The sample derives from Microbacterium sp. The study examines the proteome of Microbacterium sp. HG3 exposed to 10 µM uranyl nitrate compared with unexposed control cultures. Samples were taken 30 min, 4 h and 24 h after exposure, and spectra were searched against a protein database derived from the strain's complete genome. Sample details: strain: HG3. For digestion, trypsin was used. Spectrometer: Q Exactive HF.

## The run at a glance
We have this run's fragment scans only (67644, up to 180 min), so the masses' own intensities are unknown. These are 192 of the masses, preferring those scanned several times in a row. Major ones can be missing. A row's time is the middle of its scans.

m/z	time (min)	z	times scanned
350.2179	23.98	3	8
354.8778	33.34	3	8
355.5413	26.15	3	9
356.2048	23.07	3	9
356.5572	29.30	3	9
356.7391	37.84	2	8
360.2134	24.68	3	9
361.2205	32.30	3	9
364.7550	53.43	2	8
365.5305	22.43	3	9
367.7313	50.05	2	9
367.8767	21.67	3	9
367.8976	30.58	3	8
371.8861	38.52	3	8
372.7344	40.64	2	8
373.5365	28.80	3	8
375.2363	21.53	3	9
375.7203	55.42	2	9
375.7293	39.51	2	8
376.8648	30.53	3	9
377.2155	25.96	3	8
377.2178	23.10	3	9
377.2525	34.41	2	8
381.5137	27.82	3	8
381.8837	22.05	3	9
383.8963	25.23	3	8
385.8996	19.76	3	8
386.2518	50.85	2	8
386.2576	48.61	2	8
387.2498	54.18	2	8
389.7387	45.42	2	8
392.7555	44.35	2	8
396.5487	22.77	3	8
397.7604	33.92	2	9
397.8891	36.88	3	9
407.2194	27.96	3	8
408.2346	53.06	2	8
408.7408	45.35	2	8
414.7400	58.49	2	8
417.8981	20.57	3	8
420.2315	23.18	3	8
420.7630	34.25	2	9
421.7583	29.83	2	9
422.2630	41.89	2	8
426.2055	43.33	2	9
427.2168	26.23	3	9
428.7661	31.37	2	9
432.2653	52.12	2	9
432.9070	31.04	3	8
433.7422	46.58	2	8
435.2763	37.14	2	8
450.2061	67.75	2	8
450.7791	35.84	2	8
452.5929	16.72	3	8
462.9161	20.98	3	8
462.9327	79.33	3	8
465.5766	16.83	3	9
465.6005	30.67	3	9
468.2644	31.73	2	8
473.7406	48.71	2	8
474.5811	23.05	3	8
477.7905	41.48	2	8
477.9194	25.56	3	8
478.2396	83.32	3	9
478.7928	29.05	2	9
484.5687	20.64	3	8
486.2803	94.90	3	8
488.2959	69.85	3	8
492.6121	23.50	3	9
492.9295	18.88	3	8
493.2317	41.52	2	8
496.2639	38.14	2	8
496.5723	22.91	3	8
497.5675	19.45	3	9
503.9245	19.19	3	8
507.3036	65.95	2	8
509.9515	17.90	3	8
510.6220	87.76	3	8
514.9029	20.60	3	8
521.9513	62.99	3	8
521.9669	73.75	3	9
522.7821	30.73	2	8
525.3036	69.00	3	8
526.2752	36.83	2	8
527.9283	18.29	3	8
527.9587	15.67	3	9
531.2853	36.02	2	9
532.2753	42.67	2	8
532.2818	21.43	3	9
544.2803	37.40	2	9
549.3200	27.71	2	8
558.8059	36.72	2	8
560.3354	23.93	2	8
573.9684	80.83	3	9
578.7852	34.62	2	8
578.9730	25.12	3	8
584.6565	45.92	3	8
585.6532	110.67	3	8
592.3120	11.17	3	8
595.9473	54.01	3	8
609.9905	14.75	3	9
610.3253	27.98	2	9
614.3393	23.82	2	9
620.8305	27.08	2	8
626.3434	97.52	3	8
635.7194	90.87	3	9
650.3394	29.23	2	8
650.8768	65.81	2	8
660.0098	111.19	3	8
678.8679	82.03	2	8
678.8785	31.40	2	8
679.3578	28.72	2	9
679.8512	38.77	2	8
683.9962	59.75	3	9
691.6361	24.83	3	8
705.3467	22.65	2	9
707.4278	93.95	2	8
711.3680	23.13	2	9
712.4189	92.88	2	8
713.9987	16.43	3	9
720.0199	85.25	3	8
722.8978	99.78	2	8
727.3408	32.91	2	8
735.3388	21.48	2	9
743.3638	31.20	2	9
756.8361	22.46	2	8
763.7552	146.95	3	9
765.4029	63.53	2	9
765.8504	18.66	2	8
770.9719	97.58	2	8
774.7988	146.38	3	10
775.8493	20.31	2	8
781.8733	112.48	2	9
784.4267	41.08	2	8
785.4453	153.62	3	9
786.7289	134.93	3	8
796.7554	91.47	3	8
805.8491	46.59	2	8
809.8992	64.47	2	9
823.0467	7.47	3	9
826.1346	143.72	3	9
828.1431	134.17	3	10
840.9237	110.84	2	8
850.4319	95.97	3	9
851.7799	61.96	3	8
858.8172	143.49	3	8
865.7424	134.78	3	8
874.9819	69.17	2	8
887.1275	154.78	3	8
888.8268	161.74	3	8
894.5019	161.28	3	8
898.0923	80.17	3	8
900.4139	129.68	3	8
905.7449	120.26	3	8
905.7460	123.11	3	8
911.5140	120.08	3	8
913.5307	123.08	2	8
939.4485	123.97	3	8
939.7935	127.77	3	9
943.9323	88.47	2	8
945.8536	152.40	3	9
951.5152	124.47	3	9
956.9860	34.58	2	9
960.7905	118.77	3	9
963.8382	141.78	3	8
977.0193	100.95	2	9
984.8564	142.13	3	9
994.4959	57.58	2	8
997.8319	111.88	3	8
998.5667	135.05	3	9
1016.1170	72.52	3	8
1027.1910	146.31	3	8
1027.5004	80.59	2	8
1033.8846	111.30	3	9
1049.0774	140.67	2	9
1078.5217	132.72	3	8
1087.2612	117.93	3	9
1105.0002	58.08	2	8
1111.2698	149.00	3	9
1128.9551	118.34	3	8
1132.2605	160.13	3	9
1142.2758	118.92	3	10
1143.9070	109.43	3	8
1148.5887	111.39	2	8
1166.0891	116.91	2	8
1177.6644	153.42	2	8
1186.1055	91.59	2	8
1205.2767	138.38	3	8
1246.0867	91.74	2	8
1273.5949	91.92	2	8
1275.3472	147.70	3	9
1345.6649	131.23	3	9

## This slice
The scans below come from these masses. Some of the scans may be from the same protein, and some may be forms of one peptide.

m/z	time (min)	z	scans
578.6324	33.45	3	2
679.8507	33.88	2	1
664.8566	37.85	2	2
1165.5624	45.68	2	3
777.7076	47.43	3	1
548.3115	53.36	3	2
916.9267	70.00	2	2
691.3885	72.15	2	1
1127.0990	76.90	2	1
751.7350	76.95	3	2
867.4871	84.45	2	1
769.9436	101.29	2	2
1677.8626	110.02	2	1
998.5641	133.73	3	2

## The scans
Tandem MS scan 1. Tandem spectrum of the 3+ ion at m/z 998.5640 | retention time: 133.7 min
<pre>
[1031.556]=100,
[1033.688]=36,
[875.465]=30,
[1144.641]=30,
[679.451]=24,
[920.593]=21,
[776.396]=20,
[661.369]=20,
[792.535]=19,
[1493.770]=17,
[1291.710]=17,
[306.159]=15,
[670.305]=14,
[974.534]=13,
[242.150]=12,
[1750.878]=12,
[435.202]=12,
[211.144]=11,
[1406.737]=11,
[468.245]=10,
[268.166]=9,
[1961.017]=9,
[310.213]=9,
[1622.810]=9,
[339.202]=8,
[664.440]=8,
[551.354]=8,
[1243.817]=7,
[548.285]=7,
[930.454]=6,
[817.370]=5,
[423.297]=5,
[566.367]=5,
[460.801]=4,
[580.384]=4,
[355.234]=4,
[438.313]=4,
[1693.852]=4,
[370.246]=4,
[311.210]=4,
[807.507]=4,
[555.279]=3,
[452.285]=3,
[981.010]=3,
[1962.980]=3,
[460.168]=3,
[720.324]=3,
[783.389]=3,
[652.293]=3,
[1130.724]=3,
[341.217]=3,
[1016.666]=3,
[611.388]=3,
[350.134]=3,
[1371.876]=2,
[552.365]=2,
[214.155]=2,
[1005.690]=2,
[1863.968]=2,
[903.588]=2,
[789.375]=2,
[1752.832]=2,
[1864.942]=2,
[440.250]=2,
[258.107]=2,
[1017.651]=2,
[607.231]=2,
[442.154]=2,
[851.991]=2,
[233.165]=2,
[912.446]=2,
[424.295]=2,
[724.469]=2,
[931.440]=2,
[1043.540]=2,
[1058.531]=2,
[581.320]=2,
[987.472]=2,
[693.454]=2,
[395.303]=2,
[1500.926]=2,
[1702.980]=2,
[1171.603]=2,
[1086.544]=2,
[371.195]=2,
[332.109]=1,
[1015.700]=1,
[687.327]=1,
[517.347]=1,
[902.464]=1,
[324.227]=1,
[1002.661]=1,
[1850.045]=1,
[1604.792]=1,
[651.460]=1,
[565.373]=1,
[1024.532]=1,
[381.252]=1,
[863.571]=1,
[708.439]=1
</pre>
Peptide matches:
1. LGAKPLVIQLPIGAESDFIGVVDLIEMR (near certain, 99%)
Fragment assignments: y2 = 306.159, y3 = 435.202, y4 = 548.285, y5 = 661.369, y6 = 776.396, y7 = 875.465, y8 = 974.534, y9 = 1031.556, y10 = 1144.641, y11 = 1291.710, y12 = 1406.737, y13 = 1493.770, y14 = 1622.810, y15 = 1693.852, y16 = 1750.878, y17 = 1863.968, y18 = 1961.017, y18++ = 981.010, b3 = 242.150, b4 = 370.246, b6 = 580.384, b7 = 679.451, b8 = 792.535, b9 = 920.593, b9++ = 460.801, b10 = 1033.688, b10++ = 517.347, b11 = 1130.724, b12 = 1243.817, b14 = 1371.876, b15 = 1500.926, b17 = 1702.980, b17++ = 851.991, b18 = 1850.045, y14-H2O = 1604.792, b9-NH3++ = 452.285, a3 = 214.155, a7 = 651.460, a10 = 1005.690, internal PL = 211.144, internal GAE = 258.107, internal PIG = 268.166, internal PLV = 310.213, internal LPI = 324.227, internal ESD = 332.109, internal QLP = 339.202, internal VIQ = 341.217, internal SDF = 350.134, internal IQL = 355.234, internal IGAE = 371.195, internal LPIG = 381.252, internal PLVI = 423.297, internal PIGAE = 468.245, internal PLVIQ = 551.354, internal PIGAES = 555.279, internal PLVIQL = 664.440

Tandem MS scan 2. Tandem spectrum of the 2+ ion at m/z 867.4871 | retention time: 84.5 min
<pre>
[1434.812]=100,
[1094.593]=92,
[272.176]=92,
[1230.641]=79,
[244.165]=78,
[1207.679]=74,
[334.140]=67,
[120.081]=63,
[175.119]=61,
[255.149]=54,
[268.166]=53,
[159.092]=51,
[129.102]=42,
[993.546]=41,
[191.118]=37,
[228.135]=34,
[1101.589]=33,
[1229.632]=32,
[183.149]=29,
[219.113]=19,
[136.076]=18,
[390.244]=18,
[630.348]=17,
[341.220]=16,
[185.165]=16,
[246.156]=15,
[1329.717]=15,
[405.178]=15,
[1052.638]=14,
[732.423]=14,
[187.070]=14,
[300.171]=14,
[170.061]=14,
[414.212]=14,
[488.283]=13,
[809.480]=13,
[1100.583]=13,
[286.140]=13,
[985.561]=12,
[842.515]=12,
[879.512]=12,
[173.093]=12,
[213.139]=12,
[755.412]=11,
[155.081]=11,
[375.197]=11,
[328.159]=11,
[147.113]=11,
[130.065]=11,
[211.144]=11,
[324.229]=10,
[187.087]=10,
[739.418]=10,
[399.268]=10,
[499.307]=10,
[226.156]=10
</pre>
Peptide matches:
1. WLGGLLTNFQTISKR (near certain, 99%)
Source protein: 30S ribosomal protein S2 (rpsB, A0ACD4B1K3, Microbacterium maritypicum)
Fragment assignments: y1 = 175.119, y3 = 390.244, y6 = 732.423, y7 = 879.512, y8 = 993.546, y9 = 1094.593, y10 = 1207.679, y13 = 1434.812, b2 = 300.171, b4 = 414.212, a2 = 272.176, internal LGG = 228.135, internal LGGL = 341.220, imm. F = 120.081, imm. W = 159.092

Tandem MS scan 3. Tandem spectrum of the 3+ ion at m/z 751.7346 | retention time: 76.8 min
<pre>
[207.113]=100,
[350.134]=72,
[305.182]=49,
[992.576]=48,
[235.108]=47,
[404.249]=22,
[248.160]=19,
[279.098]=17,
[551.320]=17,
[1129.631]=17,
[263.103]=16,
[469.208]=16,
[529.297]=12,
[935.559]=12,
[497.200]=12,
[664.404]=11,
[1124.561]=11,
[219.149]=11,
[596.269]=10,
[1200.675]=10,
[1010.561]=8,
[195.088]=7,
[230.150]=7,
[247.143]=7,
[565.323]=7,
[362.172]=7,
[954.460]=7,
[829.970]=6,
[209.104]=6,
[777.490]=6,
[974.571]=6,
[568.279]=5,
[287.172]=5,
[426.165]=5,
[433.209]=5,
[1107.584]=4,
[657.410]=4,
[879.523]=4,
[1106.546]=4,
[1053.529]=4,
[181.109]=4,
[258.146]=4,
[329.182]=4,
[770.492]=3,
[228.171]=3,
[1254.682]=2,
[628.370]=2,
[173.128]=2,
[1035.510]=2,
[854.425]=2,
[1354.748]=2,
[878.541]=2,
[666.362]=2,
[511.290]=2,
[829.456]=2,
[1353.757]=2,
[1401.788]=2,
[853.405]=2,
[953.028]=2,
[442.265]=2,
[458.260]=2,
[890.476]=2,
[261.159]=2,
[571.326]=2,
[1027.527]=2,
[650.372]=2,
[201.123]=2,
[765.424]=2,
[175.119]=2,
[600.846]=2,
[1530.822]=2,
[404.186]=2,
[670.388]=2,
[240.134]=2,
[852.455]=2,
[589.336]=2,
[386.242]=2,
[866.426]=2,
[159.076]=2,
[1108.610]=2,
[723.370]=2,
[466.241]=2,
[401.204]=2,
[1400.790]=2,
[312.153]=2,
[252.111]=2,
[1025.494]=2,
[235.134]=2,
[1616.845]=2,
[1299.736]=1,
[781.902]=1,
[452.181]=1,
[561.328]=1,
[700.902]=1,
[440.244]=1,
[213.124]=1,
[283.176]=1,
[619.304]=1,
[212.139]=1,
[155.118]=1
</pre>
Peptide matches:
1. AYDFVKETVAHGGTILFVGTK (near certain, 99%)
Source protein: 30S ribosomal protein S2 (rpsB, A0ACD4B1K3, Microbacterium maritypicum)
Fragment assignments: y2 = 248.160, y3 = 305.182, y4 = 404.249, y5 = 551.320, y6 = 664.404, y7 = 777.490, y8 = 878.541, y9 = 935.559, y10 = 992.576, y11 = 1129.631, y11++ = 565.323, y12 = 1200.675, y12++ = 600.846, y13 = 1299.736, y13++ = 650.372, y14 = 1400.790, y14++ = 700.902, y15++ = 765.424, y16++ = 829.456, b2 = 235.108, b3 = 350.134, b4 = 497.200, b5 = 596.269, b7 = 853.405, b8 = 954.460, b9 = 1053.529, b10 = 1124.561, y2-H2O = 230.150, y3-H2O = 287.172, y4-H2O = 386.242, y10-H2O = 974.571, b9-H2O = 1035.510, b10-H2O = 1106.546, a2 = 207.113, a4 = 469.208, a5 = 568.279, internal GT = 159.076, internal TV-CO = 173.128, internal AH-CO = 181.109, internal HG = 195.088, internal TV = 201.123, internal AH = 209.104, internal FV-CO = 219.149, internal VK = 228.171, internal KE-H2O = 240.134, internal FV = 247.143, internal HGG = 252.111, internal KE = 258.146, internal LF = 261.159, internal DF = 263.103, internal YD = 279.098, internal GGTI = 329.182, internal DFV = 362.172, internal ETVA = 401.204, internal YDF = 426.165, internal VKET = 458.260, y14 isotope = 1401.788

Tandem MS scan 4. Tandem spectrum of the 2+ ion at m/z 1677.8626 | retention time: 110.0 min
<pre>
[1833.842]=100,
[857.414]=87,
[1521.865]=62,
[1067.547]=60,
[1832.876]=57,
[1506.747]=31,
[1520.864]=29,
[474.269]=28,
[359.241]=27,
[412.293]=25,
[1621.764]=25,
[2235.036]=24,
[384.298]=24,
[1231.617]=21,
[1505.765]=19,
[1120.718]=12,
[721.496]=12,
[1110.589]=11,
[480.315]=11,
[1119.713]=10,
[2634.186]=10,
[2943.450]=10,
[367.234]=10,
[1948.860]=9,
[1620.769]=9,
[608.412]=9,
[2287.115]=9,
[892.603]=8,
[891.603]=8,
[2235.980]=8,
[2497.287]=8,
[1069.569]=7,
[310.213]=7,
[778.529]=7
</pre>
Peptide matches:
1. KLGIPVIGILDTNADPDDFQ(deam)YPIPGNDDAIR picked at isotope +1 (toss-up, 50%)
2. KLGIPVIGILDTNADPDDFQYPIPGNDDAIR picked at isotope +2 (long shot, 30%)
3. KLGIPVIGILDTN(deam)ADPDDFQYPIPGNDDAIR picked at isotope +1 (long shot, 10%)
Either deamidation, or the instrument picked a heavier isotope.
Source protein: 30S ribosomal protein S2 (rpsB, A0ACD4B1K3, Microbacterium maritypicum)
Fragment assignments (top candidate): y3 = 359.241, y4 = 474.269, y8 = 857.414, y10 = 1067.547, y13 = 1506.747, y14 = 1621.764, y16 = 1833.842, y17 = 1948.860, b4 = 412.293, b6 = 608.412, b7 = 721.496, b8 = 778.529, b9 = 891.603, b11 = 1119.713, b15 = 1520.864, b23 = 2497.287, a4 = 384.298, internal IPV = 310.213, internal GIPV = 367.234, internal PVIGI = 480.315, b9 isotope = 892.603, b11 isotope = 1120.718, b15 isotope = 1521.865

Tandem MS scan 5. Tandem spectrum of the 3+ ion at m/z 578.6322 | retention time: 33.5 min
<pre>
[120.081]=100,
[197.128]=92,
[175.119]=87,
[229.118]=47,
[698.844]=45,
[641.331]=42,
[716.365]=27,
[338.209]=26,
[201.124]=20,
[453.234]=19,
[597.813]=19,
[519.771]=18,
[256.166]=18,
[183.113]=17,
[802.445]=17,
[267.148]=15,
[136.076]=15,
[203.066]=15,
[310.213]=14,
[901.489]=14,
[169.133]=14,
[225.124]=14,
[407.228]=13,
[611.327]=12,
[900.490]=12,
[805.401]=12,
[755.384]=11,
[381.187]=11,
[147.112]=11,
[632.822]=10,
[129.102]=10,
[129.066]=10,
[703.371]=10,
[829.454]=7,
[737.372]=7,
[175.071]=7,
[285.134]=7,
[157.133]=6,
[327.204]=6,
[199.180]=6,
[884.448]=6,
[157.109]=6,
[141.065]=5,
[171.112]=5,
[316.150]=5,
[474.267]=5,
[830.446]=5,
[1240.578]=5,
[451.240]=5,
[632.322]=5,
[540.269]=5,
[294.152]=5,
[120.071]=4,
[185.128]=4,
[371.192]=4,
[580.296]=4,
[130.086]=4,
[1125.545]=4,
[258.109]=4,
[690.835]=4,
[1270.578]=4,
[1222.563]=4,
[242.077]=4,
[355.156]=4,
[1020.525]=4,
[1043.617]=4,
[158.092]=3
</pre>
Peptide matches:
1. (pyro)-QLLDSGVHFGHQTRR (near certain, 99%)
Source protein: 30S ribosomal protein S2 (rpsB, A0ACD4B1K3, Microbacterium maritypicum)
Fragment assignments: y1 = 175.119, y7 = 901.489, y7++ = 451.240, y8++ = 519.771, y10++ = 597.813, y11++ = 641.331, y12++ = 698.844, y13++ = 755.384, b2 = 225.124, b3 = 338.209, b4 = 453.234, b5 = 540.269, y1-H2O = 157.109, y1-NH3 = 158.092, y6-NH3 = 737.372, y7-NH3 = 884.448, y8-H2O = 1020.525, y11-H2O++ = 632.322, y11-NH3++ = 632.822, a2 = 197.128, a3 = 310.213, internal DS-CO = 175.071, internal LD-CO = 201.124, internal DS = 203.066, internal LD = 229.118, internal HF = 285.134, internal LDS = 316.150, internal SGVH = 381.187, imm. F = 120.081

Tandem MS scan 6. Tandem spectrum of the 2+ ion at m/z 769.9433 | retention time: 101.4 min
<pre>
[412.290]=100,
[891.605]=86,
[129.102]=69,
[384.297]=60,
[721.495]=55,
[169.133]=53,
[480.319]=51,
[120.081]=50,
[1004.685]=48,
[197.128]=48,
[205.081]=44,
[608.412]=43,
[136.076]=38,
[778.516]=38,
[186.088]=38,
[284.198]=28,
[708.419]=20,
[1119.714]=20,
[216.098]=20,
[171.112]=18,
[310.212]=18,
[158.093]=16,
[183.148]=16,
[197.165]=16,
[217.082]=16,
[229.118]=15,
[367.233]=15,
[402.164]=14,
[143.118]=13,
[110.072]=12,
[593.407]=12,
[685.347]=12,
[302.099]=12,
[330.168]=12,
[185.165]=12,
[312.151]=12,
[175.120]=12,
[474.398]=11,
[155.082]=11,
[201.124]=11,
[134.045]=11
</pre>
Peptide matches:
1. KLGIPVIGILDTNAD (near certain, 99%)
Source protein: 30S ribosomal protein S2 (rpsB, A0ACD4B1K3, Microbacterium maritypicum)
Fragment assignments: y1 = 134.045, y2 = 205.081, b4 = 412.290, b6 = 608.412, b7 = 721.495, b8 = 778.516, b9 = 891.605, b10 = 1004.685, b11 = 1119.714, y3-NH3 = 302.099, y4-H2O = 402.164, a4 = 384.297, internal LGI = 284.198, internal IPV = 310.212, internal LDT = 330.168, internal GIPV = 367.233, internal PVIGI = 480.319

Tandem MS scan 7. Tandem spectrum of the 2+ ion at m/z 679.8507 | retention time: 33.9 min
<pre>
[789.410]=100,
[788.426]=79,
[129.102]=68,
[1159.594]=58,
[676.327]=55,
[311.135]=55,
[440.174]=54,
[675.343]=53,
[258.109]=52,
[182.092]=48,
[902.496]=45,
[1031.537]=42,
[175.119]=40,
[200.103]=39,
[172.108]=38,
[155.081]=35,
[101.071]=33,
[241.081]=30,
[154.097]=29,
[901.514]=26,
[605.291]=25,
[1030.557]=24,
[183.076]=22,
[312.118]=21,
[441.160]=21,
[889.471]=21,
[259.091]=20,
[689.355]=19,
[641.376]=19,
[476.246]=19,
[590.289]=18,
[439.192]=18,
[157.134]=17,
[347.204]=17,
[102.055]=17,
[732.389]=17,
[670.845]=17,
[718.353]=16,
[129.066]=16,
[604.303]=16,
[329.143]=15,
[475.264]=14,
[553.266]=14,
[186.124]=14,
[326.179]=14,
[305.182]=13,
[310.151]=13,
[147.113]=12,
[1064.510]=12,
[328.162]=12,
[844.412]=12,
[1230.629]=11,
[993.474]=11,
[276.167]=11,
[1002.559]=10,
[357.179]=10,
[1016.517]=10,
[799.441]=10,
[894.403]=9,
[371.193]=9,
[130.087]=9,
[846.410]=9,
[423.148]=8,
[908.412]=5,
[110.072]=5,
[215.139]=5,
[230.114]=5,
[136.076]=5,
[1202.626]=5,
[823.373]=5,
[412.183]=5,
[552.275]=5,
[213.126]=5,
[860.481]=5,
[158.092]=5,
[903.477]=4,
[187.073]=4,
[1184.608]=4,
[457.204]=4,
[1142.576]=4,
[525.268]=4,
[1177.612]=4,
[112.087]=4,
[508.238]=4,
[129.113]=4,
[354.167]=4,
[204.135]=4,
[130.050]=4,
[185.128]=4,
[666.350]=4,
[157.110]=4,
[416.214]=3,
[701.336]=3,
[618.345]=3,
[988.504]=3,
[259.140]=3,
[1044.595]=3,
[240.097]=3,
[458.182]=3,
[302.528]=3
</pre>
Peptide matches:
1. QAQEILAEQ(deam)ATR (very likely, 95%)
Source protein: 30S ribosomal protein S2 (rpsB, A0ACD4B1K3, Microbacterium maritypicum)
Fragment assignments: y1 = 175.119, y2 = 276.167, y3 = 347.204, y4 = 476.246, y5 = 605.291, y6 = 676.327, y7 = 789.410, y8 = 902.496, y9 = 1031.537, y10 = 1159.594, y11 = 1230.629, b2 = 200.103, b3 = 328.162, b4 = 457.204, y1-H2O = 157.110, y1-NH3 = 158.092, y2-NH3 = 259.140, y10-NH3 = 1142.576, b2-H2O = 182.092, b2-NH3 = 183.076, b3-H2O = 310.151, b3-NH3 = 311.135, b4-H2O = 439.192, b4-NH3 = 440.174, b5-H2O = 552.275, b5-NH3 = 553.266, b6-NH3 = 666.350, a1 = 101.071, a2 = 172.108, prec-H2O++ = 670.845, internal LA-CO = 157.134, internal LA = 185.128, internal QE-CO = 230.114, internal QE-H2O = 240.097, internal EQ(deam)-H2O = 241.081, internal QE = 258.109, internal EQ(deam) = 259.091, internal AQE = 329.143, internal QEI = 371.193, imm. E = 102.055, imm. R-NH3 = 112.087, imm. R = 129.113

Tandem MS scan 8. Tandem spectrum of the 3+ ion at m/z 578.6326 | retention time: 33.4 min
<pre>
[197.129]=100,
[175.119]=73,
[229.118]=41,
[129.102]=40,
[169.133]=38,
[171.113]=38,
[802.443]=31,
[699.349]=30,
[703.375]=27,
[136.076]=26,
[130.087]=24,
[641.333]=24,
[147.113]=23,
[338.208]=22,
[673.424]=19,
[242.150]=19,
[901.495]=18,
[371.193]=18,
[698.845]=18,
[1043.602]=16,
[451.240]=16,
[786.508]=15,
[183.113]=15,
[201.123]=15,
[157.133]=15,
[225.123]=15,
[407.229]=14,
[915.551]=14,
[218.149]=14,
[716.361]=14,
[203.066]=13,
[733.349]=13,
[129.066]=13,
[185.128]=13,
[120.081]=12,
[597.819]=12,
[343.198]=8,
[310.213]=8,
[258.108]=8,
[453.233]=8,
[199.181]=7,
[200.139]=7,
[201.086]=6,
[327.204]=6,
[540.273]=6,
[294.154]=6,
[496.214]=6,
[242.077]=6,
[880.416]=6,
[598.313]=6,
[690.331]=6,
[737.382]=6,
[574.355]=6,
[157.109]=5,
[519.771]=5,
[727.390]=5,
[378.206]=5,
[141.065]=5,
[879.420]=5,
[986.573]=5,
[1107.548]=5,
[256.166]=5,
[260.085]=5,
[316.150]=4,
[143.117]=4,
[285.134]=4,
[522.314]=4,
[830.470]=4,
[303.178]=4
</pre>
Same precursor as scan 5 and at about the same time. Shared peaks include scan 5's b4, b5, y1, y7++, y8++, y10++, y11++ and y12++.
Peptide matches:
1. (pyro)-QLLDSGVHFGHQTRR (near certain, 99%)
Source protein: 30S ribosomal protein S2 (rpsB, A0ACD4B1K3, Microbacterium maritypicum)
Fragment assignments: y1 = 175.119, y7++ = 451.240, y8++ = 519.771, y10++ = 597.819, y11++ = 641.333, y12++ = 698.845, b2 = 225.123, b3 = 338.208, b4 = 453.233, b5 = 540.273, y1-H2O = 157.109, y6-NH3 = 737.382, y12-NH3++ = 690.331, a2 = 197.129, a3 = 310.213, internal GVH = 294.154, internal LDS = 316.150, imm. F = 120.081, y12++ isotope = 699.349
Probably co-isolated: IGAELVKEVAK, charge 2, m/z 578.85; its peaks: y1 = 147.113, b2 = 171.113, y2 = 218.149, b3 = 242.150, b4 = 371.193, y5 = 574.355, y6 = 673.424, y7 = 786.508, y8 = 915.551

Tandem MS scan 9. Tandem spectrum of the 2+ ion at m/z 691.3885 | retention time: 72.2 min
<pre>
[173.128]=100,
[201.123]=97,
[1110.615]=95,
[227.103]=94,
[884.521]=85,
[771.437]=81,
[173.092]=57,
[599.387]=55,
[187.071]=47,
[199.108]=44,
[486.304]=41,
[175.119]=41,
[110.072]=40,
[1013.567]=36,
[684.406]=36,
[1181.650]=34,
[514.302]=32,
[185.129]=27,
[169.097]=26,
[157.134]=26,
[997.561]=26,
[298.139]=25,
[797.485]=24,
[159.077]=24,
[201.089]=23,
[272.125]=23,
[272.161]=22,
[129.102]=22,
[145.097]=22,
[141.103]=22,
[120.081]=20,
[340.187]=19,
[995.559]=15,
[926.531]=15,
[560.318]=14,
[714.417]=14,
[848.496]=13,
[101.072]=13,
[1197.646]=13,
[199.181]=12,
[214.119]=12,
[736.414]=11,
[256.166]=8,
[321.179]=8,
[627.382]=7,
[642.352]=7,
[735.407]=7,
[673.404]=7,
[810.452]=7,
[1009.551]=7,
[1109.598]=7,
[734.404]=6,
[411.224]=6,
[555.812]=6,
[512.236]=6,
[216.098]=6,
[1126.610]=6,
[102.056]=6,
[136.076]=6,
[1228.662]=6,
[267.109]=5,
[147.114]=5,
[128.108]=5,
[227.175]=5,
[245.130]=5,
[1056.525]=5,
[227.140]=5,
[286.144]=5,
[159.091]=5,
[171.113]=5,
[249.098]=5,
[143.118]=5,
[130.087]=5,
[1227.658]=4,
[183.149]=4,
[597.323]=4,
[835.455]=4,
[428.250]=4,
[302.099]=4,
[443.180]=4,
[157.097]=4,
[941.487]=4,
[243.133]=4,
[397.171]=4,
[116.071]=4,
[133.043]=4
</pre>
Peptide matches:
1. TVAPELGDLPLTR (near certain, 99%)
Fragment assignments: y1 = 175.119, y4 = 486.304, y5 = 599.387, y6 = 714.417, y7 = 771.437, y8 = 884.521, y9 = 1013.567, y10 = 1110.615, y10++ = 555.812, y11 = 1181.650, b2 = 201.123, b3 = 272.161, y9-H2O = 995.559, a2 = 173.128, internal AP-CO = 141.103, internal VA-CO = 143.118, internal AP = 169.097, internal VA = 171.113, internal PE-CO = 199.108, internal PE = 227.103, internal EL = 243.133, internal APE = 298.139, internal PEL = 340.187, internal APEL = 411.224, internal PELGD = 512.236, imm. E = 102.056

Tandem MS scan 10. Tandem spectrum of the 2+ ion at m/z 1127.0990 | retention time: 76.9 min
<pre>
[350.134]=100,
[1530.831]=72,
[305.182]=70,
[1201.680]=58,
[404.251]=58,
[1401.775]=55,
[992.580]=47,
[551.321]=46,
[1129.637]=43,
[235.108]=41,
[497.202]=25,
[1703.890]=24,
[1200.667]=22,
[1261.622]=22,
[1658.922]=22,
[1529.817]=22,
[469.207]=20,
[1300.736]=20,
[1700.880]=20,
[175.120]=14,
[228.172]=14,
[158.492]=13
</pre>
Same neutral mass as scan 3, in a different charge state and at about the same time. Recurring here: that scan's b3, b4, y3, y4, y5, y10, y11 and y12.
Peptide matches:
1. AYDFVKETVAHGGTILFVGTK (near certain, 99%)
Source protein: 30S ribosomal protein S2 (rpsB, A0ACD4B1K3, Microbacterium maritypicum)
Fragment assignments: y3 = 305.182, y4 = 404.251, y5 = 551.321, y10 = 992.580, y11 = 1129.637, y12 = 1200.667, y15 = 1529.817, b2 = 235.108, b3 = 350.134, b4 = 497.202, b11 = 1261.622, a4 = 469.207, internal VK = 228.172

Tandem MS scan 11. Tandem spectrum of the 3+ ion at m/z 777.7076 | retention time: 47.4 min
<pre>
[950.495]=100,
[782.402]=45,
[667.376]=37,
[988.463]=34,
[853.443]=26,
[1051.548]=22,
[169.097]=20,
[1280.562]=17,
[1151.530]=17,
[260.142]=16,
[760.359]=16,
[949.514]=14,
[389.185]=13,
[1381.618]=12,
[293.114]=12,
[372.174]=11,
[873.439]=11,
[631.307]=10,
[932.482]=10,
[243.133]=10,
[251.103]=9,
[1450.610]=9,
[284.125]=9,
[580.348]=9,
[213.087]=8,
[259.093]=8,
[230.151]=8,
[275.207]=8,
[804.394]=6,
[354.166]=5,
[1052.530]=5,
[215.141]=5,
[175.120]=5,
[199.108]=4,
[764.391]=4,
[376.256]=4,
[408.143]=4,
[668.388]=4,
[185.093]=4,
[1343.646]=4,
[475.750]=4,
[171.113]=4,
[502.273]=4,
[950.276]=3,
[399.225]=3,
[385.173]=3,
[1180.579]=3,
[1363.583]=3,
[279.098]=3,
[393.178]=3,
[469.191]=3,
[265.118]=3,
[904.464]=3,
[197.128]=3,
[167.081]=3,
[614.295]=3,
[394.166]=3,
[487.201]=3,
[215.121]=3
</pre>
Peptide matches:
1. MKELEELDYETPAN(deam)SGFTKK (near certain, 99%)
Source protein: 30S ribosomal protein S2 (rpsB, A0ACD4B1K3, Microbacterium maritypicum)
Fragment assignments: y2 = 275.207, y3 = 376.256, y5 = 580.348, y6 = 667.376, y7 = 782.402, y8 = 853.443, y9 = 950.495, y9++ = 475.750, y10 = 1051.548, y11 = 1180.579, y12 = 1343.646, b2 = 260.142, b3 = 389.185, b4 = 502.273, b5 = 631.307, b6 = 760.359, b7 = 873.439, b8 = 988.463, b9 = 1151.530, b10 = 1280.562, b11 = 1381.618, y7-H2O = 764.391, y9-H2O = 932.482, b5-NH3 = 614.295, b6-NH3++ = 372.174, internal PA = 169.097, internal TP-CO = 171.113, internal TP = 199.108, internal EL-CO = 215.141, internal TK = 230.151, internal EL = 243.133, internal DY-CO = 251.103, internal EE = 259.093, internal YE-CO = 265.118, internal DY = 279.098, internal PAN(deam) = 284.125, internal YE = 293.114, internal TPAN(deam) = 385.173, internal SGFT = 393.178, internal DYE = 408.143, internal EELD = 487.201

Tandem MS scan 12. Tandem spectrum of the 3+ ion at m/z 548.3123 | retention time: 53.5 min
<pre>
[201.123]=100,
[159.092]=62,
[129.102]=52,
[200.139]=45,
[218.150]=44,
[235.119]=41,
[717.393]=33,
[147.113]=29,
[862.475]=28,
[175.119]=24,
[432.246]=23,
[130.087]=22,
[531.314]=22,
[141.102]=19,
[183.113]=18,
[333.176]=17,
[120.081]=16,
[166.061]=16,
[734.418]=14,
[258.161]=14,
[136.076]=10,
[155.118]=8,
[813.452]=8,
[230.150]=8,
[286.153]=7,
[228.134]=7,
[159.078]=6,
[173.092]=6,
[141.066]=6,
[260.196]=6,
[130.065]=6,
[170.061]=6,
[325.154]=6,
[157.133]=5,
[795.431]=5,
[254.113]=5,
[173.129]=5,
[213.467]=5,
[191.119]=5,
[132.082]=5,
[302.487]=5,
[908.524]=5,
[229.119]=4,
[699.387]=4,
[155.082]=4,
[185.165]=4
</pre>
Peptide matches:
1. NLTKTPSAIWVVDAK (near certain, 99%)
Source protein: 30S ribosomal protein S2 (rpsB, A0ACD4B1K3, Microbacterium maritypicum)
Fragment assignments: y1 = 147.113, y2 = 218.150, y3 = 333.176, y4 = 432.246, y5 = 531.314, y6 = 717.393, b2 = 228.134, b8 = 813.452, y1-H2O = 129.102, y1-NH3 = 130.087, y2-NH3 = 201.123, y6-H2O = 699.387, b8-H2O = 795.431, b9-H2O = 908.524, a2 = 200.139, internal SA-H2O = 141.066, internal SA = 159.078, internal TK = 230.150, internal WV-CO = 258.161, internal WV = 286.153, imm. W = 159.092

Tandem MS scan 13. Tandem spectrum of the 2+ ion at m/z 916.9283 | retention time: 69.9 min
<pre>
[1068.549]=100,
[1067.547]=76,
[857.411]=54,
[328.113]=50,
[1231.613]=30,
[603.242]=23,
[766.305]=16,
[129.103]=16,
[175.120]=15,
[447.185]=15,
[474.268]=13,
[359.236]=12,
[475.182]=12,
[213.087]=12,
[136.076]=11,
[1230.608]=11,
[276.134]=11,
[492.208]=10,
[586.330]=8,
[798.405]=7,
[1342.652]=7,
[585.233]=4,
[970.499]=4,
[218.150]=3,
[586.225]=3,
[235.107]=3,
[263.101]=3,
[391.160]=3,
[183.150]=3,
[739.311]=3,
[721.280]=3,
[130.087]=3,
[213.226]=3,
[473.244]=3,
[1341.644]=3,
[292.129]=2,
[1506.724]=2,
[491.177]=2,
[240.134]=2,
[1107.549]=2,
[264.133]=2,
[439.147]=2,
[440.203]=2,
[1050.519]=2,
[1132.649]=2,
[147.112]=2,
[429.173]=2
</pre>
Peptide matches:
1. PDDFQYPIPGNDDAIR (near certain, 99%)
Source protein: 30S ribosomal protein S2 (rpsB, A0ACD4B1K3, Microbacterium maritypicum)
Fragment assignments: y1 = 175.120, y3 = 359.236, y4 = 474.268, y8 = 857.411, y9 = 970.499, y10 = 1067.547, y11 = 1230.608, b2 = 213.087, b3 = 328.113, b4 = 475.182, b5 = 603.242, b6 = 766.305, y10-NH3 = 1050.519, y12-NH3 = 1341.644, b5-H2O = 585.233, a4 = 447.185, internal DF-CO = 235.107, internal DF = 263.101, internal QY-CO = 264.133, internal FQ = 276.134, internal QY = 292.129, internal DFQ = 391.160, imm. Y = 136.076, y10 isotope = 1068.549

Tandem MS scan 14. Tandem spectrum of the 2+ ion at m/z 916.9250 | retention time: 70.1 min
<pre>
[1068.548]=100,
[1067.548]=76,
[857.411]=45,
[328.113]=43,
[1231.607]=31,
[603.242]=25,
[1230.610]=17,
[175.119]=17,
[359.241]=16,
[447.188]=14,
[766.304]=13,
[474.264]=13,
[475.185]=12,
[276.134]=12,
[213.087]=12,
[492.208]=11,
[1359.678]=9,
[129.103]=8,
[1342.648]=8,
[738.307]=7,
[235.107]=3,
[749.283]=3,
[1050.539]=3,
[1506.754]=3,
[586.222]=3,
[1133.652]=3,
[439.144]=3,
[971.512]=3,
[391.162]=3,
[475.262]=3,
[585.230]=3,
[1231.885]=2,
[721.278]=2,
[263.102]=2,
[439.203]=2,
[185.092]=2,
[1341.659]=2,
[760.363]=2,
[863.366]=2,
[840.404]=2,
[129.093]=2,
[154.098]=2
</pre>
Same precursor as scan 13 and at about the same time. Shared peaks include that scan's b5, b6, y1, y3, y4, y8, y10 and y11.
Peptide matches:
1. PDDFQYPIPGNDDAIR (near certain, 99%)
Source protein: 30S ribosomal protein S2 (rpsB, A0ACD4B1K3, Microbacterium maritypicum)
Fragment assignments: y1 = 175.119, y3 = 359.241, y4 = 474.264, y7 = 760.363, y8 = 857.411, y10 = 1067.548, y11 = 1230.610, b2 = 213.087, b3 = 328.113, b4 = 475.185, b5 = 603.242, b6 = 766.304, b5-H2O = 585.230, b6-NH3 = 749.283, a2 = 185.092, a4 = 447.188, a6 = 738.307, internal DF-CO = 235.107, internal DF = 263.102, internal FQ = 276.134, internal DFQ = 391.162, y10 isotope = 1068.548

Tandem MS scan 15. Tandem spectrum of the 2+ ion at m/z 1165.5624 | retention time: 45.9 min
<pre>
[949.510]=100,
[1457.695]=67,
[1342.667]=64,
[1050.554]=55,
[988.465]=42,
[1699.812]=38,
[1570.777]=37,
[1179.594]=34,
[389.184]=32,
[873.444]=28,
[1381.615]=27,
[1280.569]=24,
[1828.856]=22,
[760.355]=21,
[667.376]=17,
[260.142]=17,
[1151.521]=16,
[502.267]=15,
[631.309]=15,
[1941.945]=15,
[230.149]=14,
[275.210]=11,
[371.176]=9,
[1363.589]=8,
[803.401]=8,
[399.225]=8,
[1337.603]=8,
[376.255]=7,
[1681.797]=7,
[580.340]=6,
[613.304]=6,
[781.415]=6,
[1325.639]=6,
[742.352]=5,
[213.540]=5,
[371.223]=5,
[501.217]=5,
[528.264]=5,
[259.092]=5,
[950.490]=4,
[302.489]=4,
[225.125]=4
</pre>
Against scan 11, this peptide measures about 0.99 Da lighter. Shared peaks include that scan's b8, b9, b10, b11, y2, y3, y5 and y6. Moved by the same mass: scan 11's y7 to 781.415, y9 to 949.510, y10 to 1050.554, y11 to 1179.594, y12 to 1342.667.
Peptide matches:
1. MKELEELDYETPANSGFTKK (near certain, 99%)
Source protein: 30S ribosomal protein S2 (rpsB, A0ACD4B1K3, Microbacterium maritypicum)
Fragment assignments: y2 = 275.210, y3 = 376.255, y5 = 580.340, y6 = 667.376, y7 = 781.415, y9 = 949.510, y10 = 1050.554, y11 = 1179.594, y12 = 1342.667, y13 = 1457.695, y14 = 1570.777, y15 = 1699.812, y16 = 1828.856, y17 = 1941.945, b2 = 260.142, b3 = 389.184, b4 = 502.267, b5 = 631.309, b6 = 760.355, b7 = 873.444, b8 = 988.465, b9 = 1151.521, b10 = 1280.569, b11 = 1381.615, y12-NH3 = 1325.639, y15-H2O = 1681.797, b3-H2O = 371.176, b5-H2O = 613.304, b6-H2O = 742.352, b11-H2O = 1363.589, internal TK = 230.149, internal EE = 259.092, internal ELEE = 501.217

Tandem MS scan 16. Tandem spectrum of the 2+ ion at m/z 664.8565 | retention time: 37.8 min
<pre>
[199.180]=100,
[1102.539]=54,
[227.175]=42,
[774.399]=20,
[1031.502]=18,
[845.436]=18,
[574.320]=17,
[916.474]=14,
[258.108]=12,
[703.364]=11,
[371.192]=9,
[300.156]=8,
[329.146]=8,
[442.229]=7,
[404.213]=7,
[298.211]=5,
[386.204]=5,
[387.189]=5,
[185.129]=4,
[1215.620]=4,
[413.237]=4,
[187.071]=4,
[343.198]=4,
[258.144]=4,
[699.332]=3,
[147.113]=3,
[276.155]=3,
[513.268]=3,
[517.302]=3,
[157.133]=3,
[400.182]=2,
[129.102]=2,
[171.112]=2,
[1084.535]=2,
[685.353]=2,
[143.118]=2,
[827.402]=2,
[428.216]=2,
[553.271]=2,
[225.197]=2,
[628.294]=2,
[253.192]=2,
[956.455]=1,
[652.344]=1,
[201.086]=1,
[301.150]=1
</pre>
Peptide matches:
1. IIADAAAEGLQQ(deam)K (near certain, 98%)
Source protein: 30S ribosomal protein S2 (rpsB, A0ACD4B1K3, Microbacterium maritypicum)
Fragment assignments: y1 = 147.113, y2 = 276.155, y3 = 404.213, y4 = 517.302, y5 = 574.320, y6 = 703.364, y7 = 774.399, y8 = 845.436, y9 = 916.474, y10 = 1031.502, y11 = 1102.539, y12 = 1215.620, b2 = 227.175, b3 = 298.211, b4 = 413.237, y1-H2O = 129.102, y2-H2O = 258.144, y3-H2O = 386.204, y3-NH3 = 387.189, y6-H2O = 685.353, y11-H2O = 1084.535, a2 = 199.180, internal GL-CO = 143.118, internal IA-CO = 157.133, internal GL = 171.112, internal IA = 185.129, internal AD = 187.071, internal AE = 201.086, internal QQ(deam) = 258.108, internal IAD = 300.156, internal ADAA = 329.146, internal LQQ(deam) = 371.192, internal EGLQ = 428.216

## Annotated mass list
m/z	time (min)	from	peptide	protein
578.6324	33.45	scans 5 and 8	(pyro)-QLLDSGVHFGHQTRR	rpsB
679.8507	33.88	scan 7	QAQEILAEQ(deam)ATR	rpsB
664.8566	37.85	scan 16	IIADAAAEGLQQ(deam)K	rpsB
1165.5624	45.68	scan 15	MKELEELDYETPANSGFTKK	rpsB
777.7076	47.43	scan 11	MKELEELDYETPAN(deam)SGFTKK	rpsB
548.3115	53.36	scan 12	NLTKTPSAIWVVDAK	rpsB
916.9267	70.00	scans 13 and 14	PDDFQYPIPGNDDAIR	rpsB
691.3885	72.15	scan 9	TVAPELGDLPLTR	-
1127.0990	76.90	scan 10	AYDFVKETVAHGGTILFVGTK	rpsB
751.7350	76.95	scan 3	AYDFVKETVAHGGTILFVGTK	rpsB
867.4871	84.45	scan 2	WLGGLLTNFQTISKR	rpsB
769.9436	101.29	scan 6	KLGIPVIGILDTNAD	rpsB
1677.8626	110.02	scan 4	KLGIPVIGILDTNADPDDFQ(deam)YPIPGNDDAIR picked at isotope +1 (uncertain)	rpsB
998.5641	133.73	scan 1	LGAKPLVIQLPIGAESDFIGVVDLIEMR	-

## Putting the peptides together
- Scans 2, 3, 4, 5, 6, 7, 8, 10, 11, 12, 13, 14, 15 and 16: 10 peptides of 30S ribosomal protein S2 (rpsB, A0ACD4B1K3, Microbacterium maritypicum). These scans cover residues 8-22, 53-73, 75-86, 96-110, 114-133, 154-168, 179-209 and 217-229 of its 316 residues.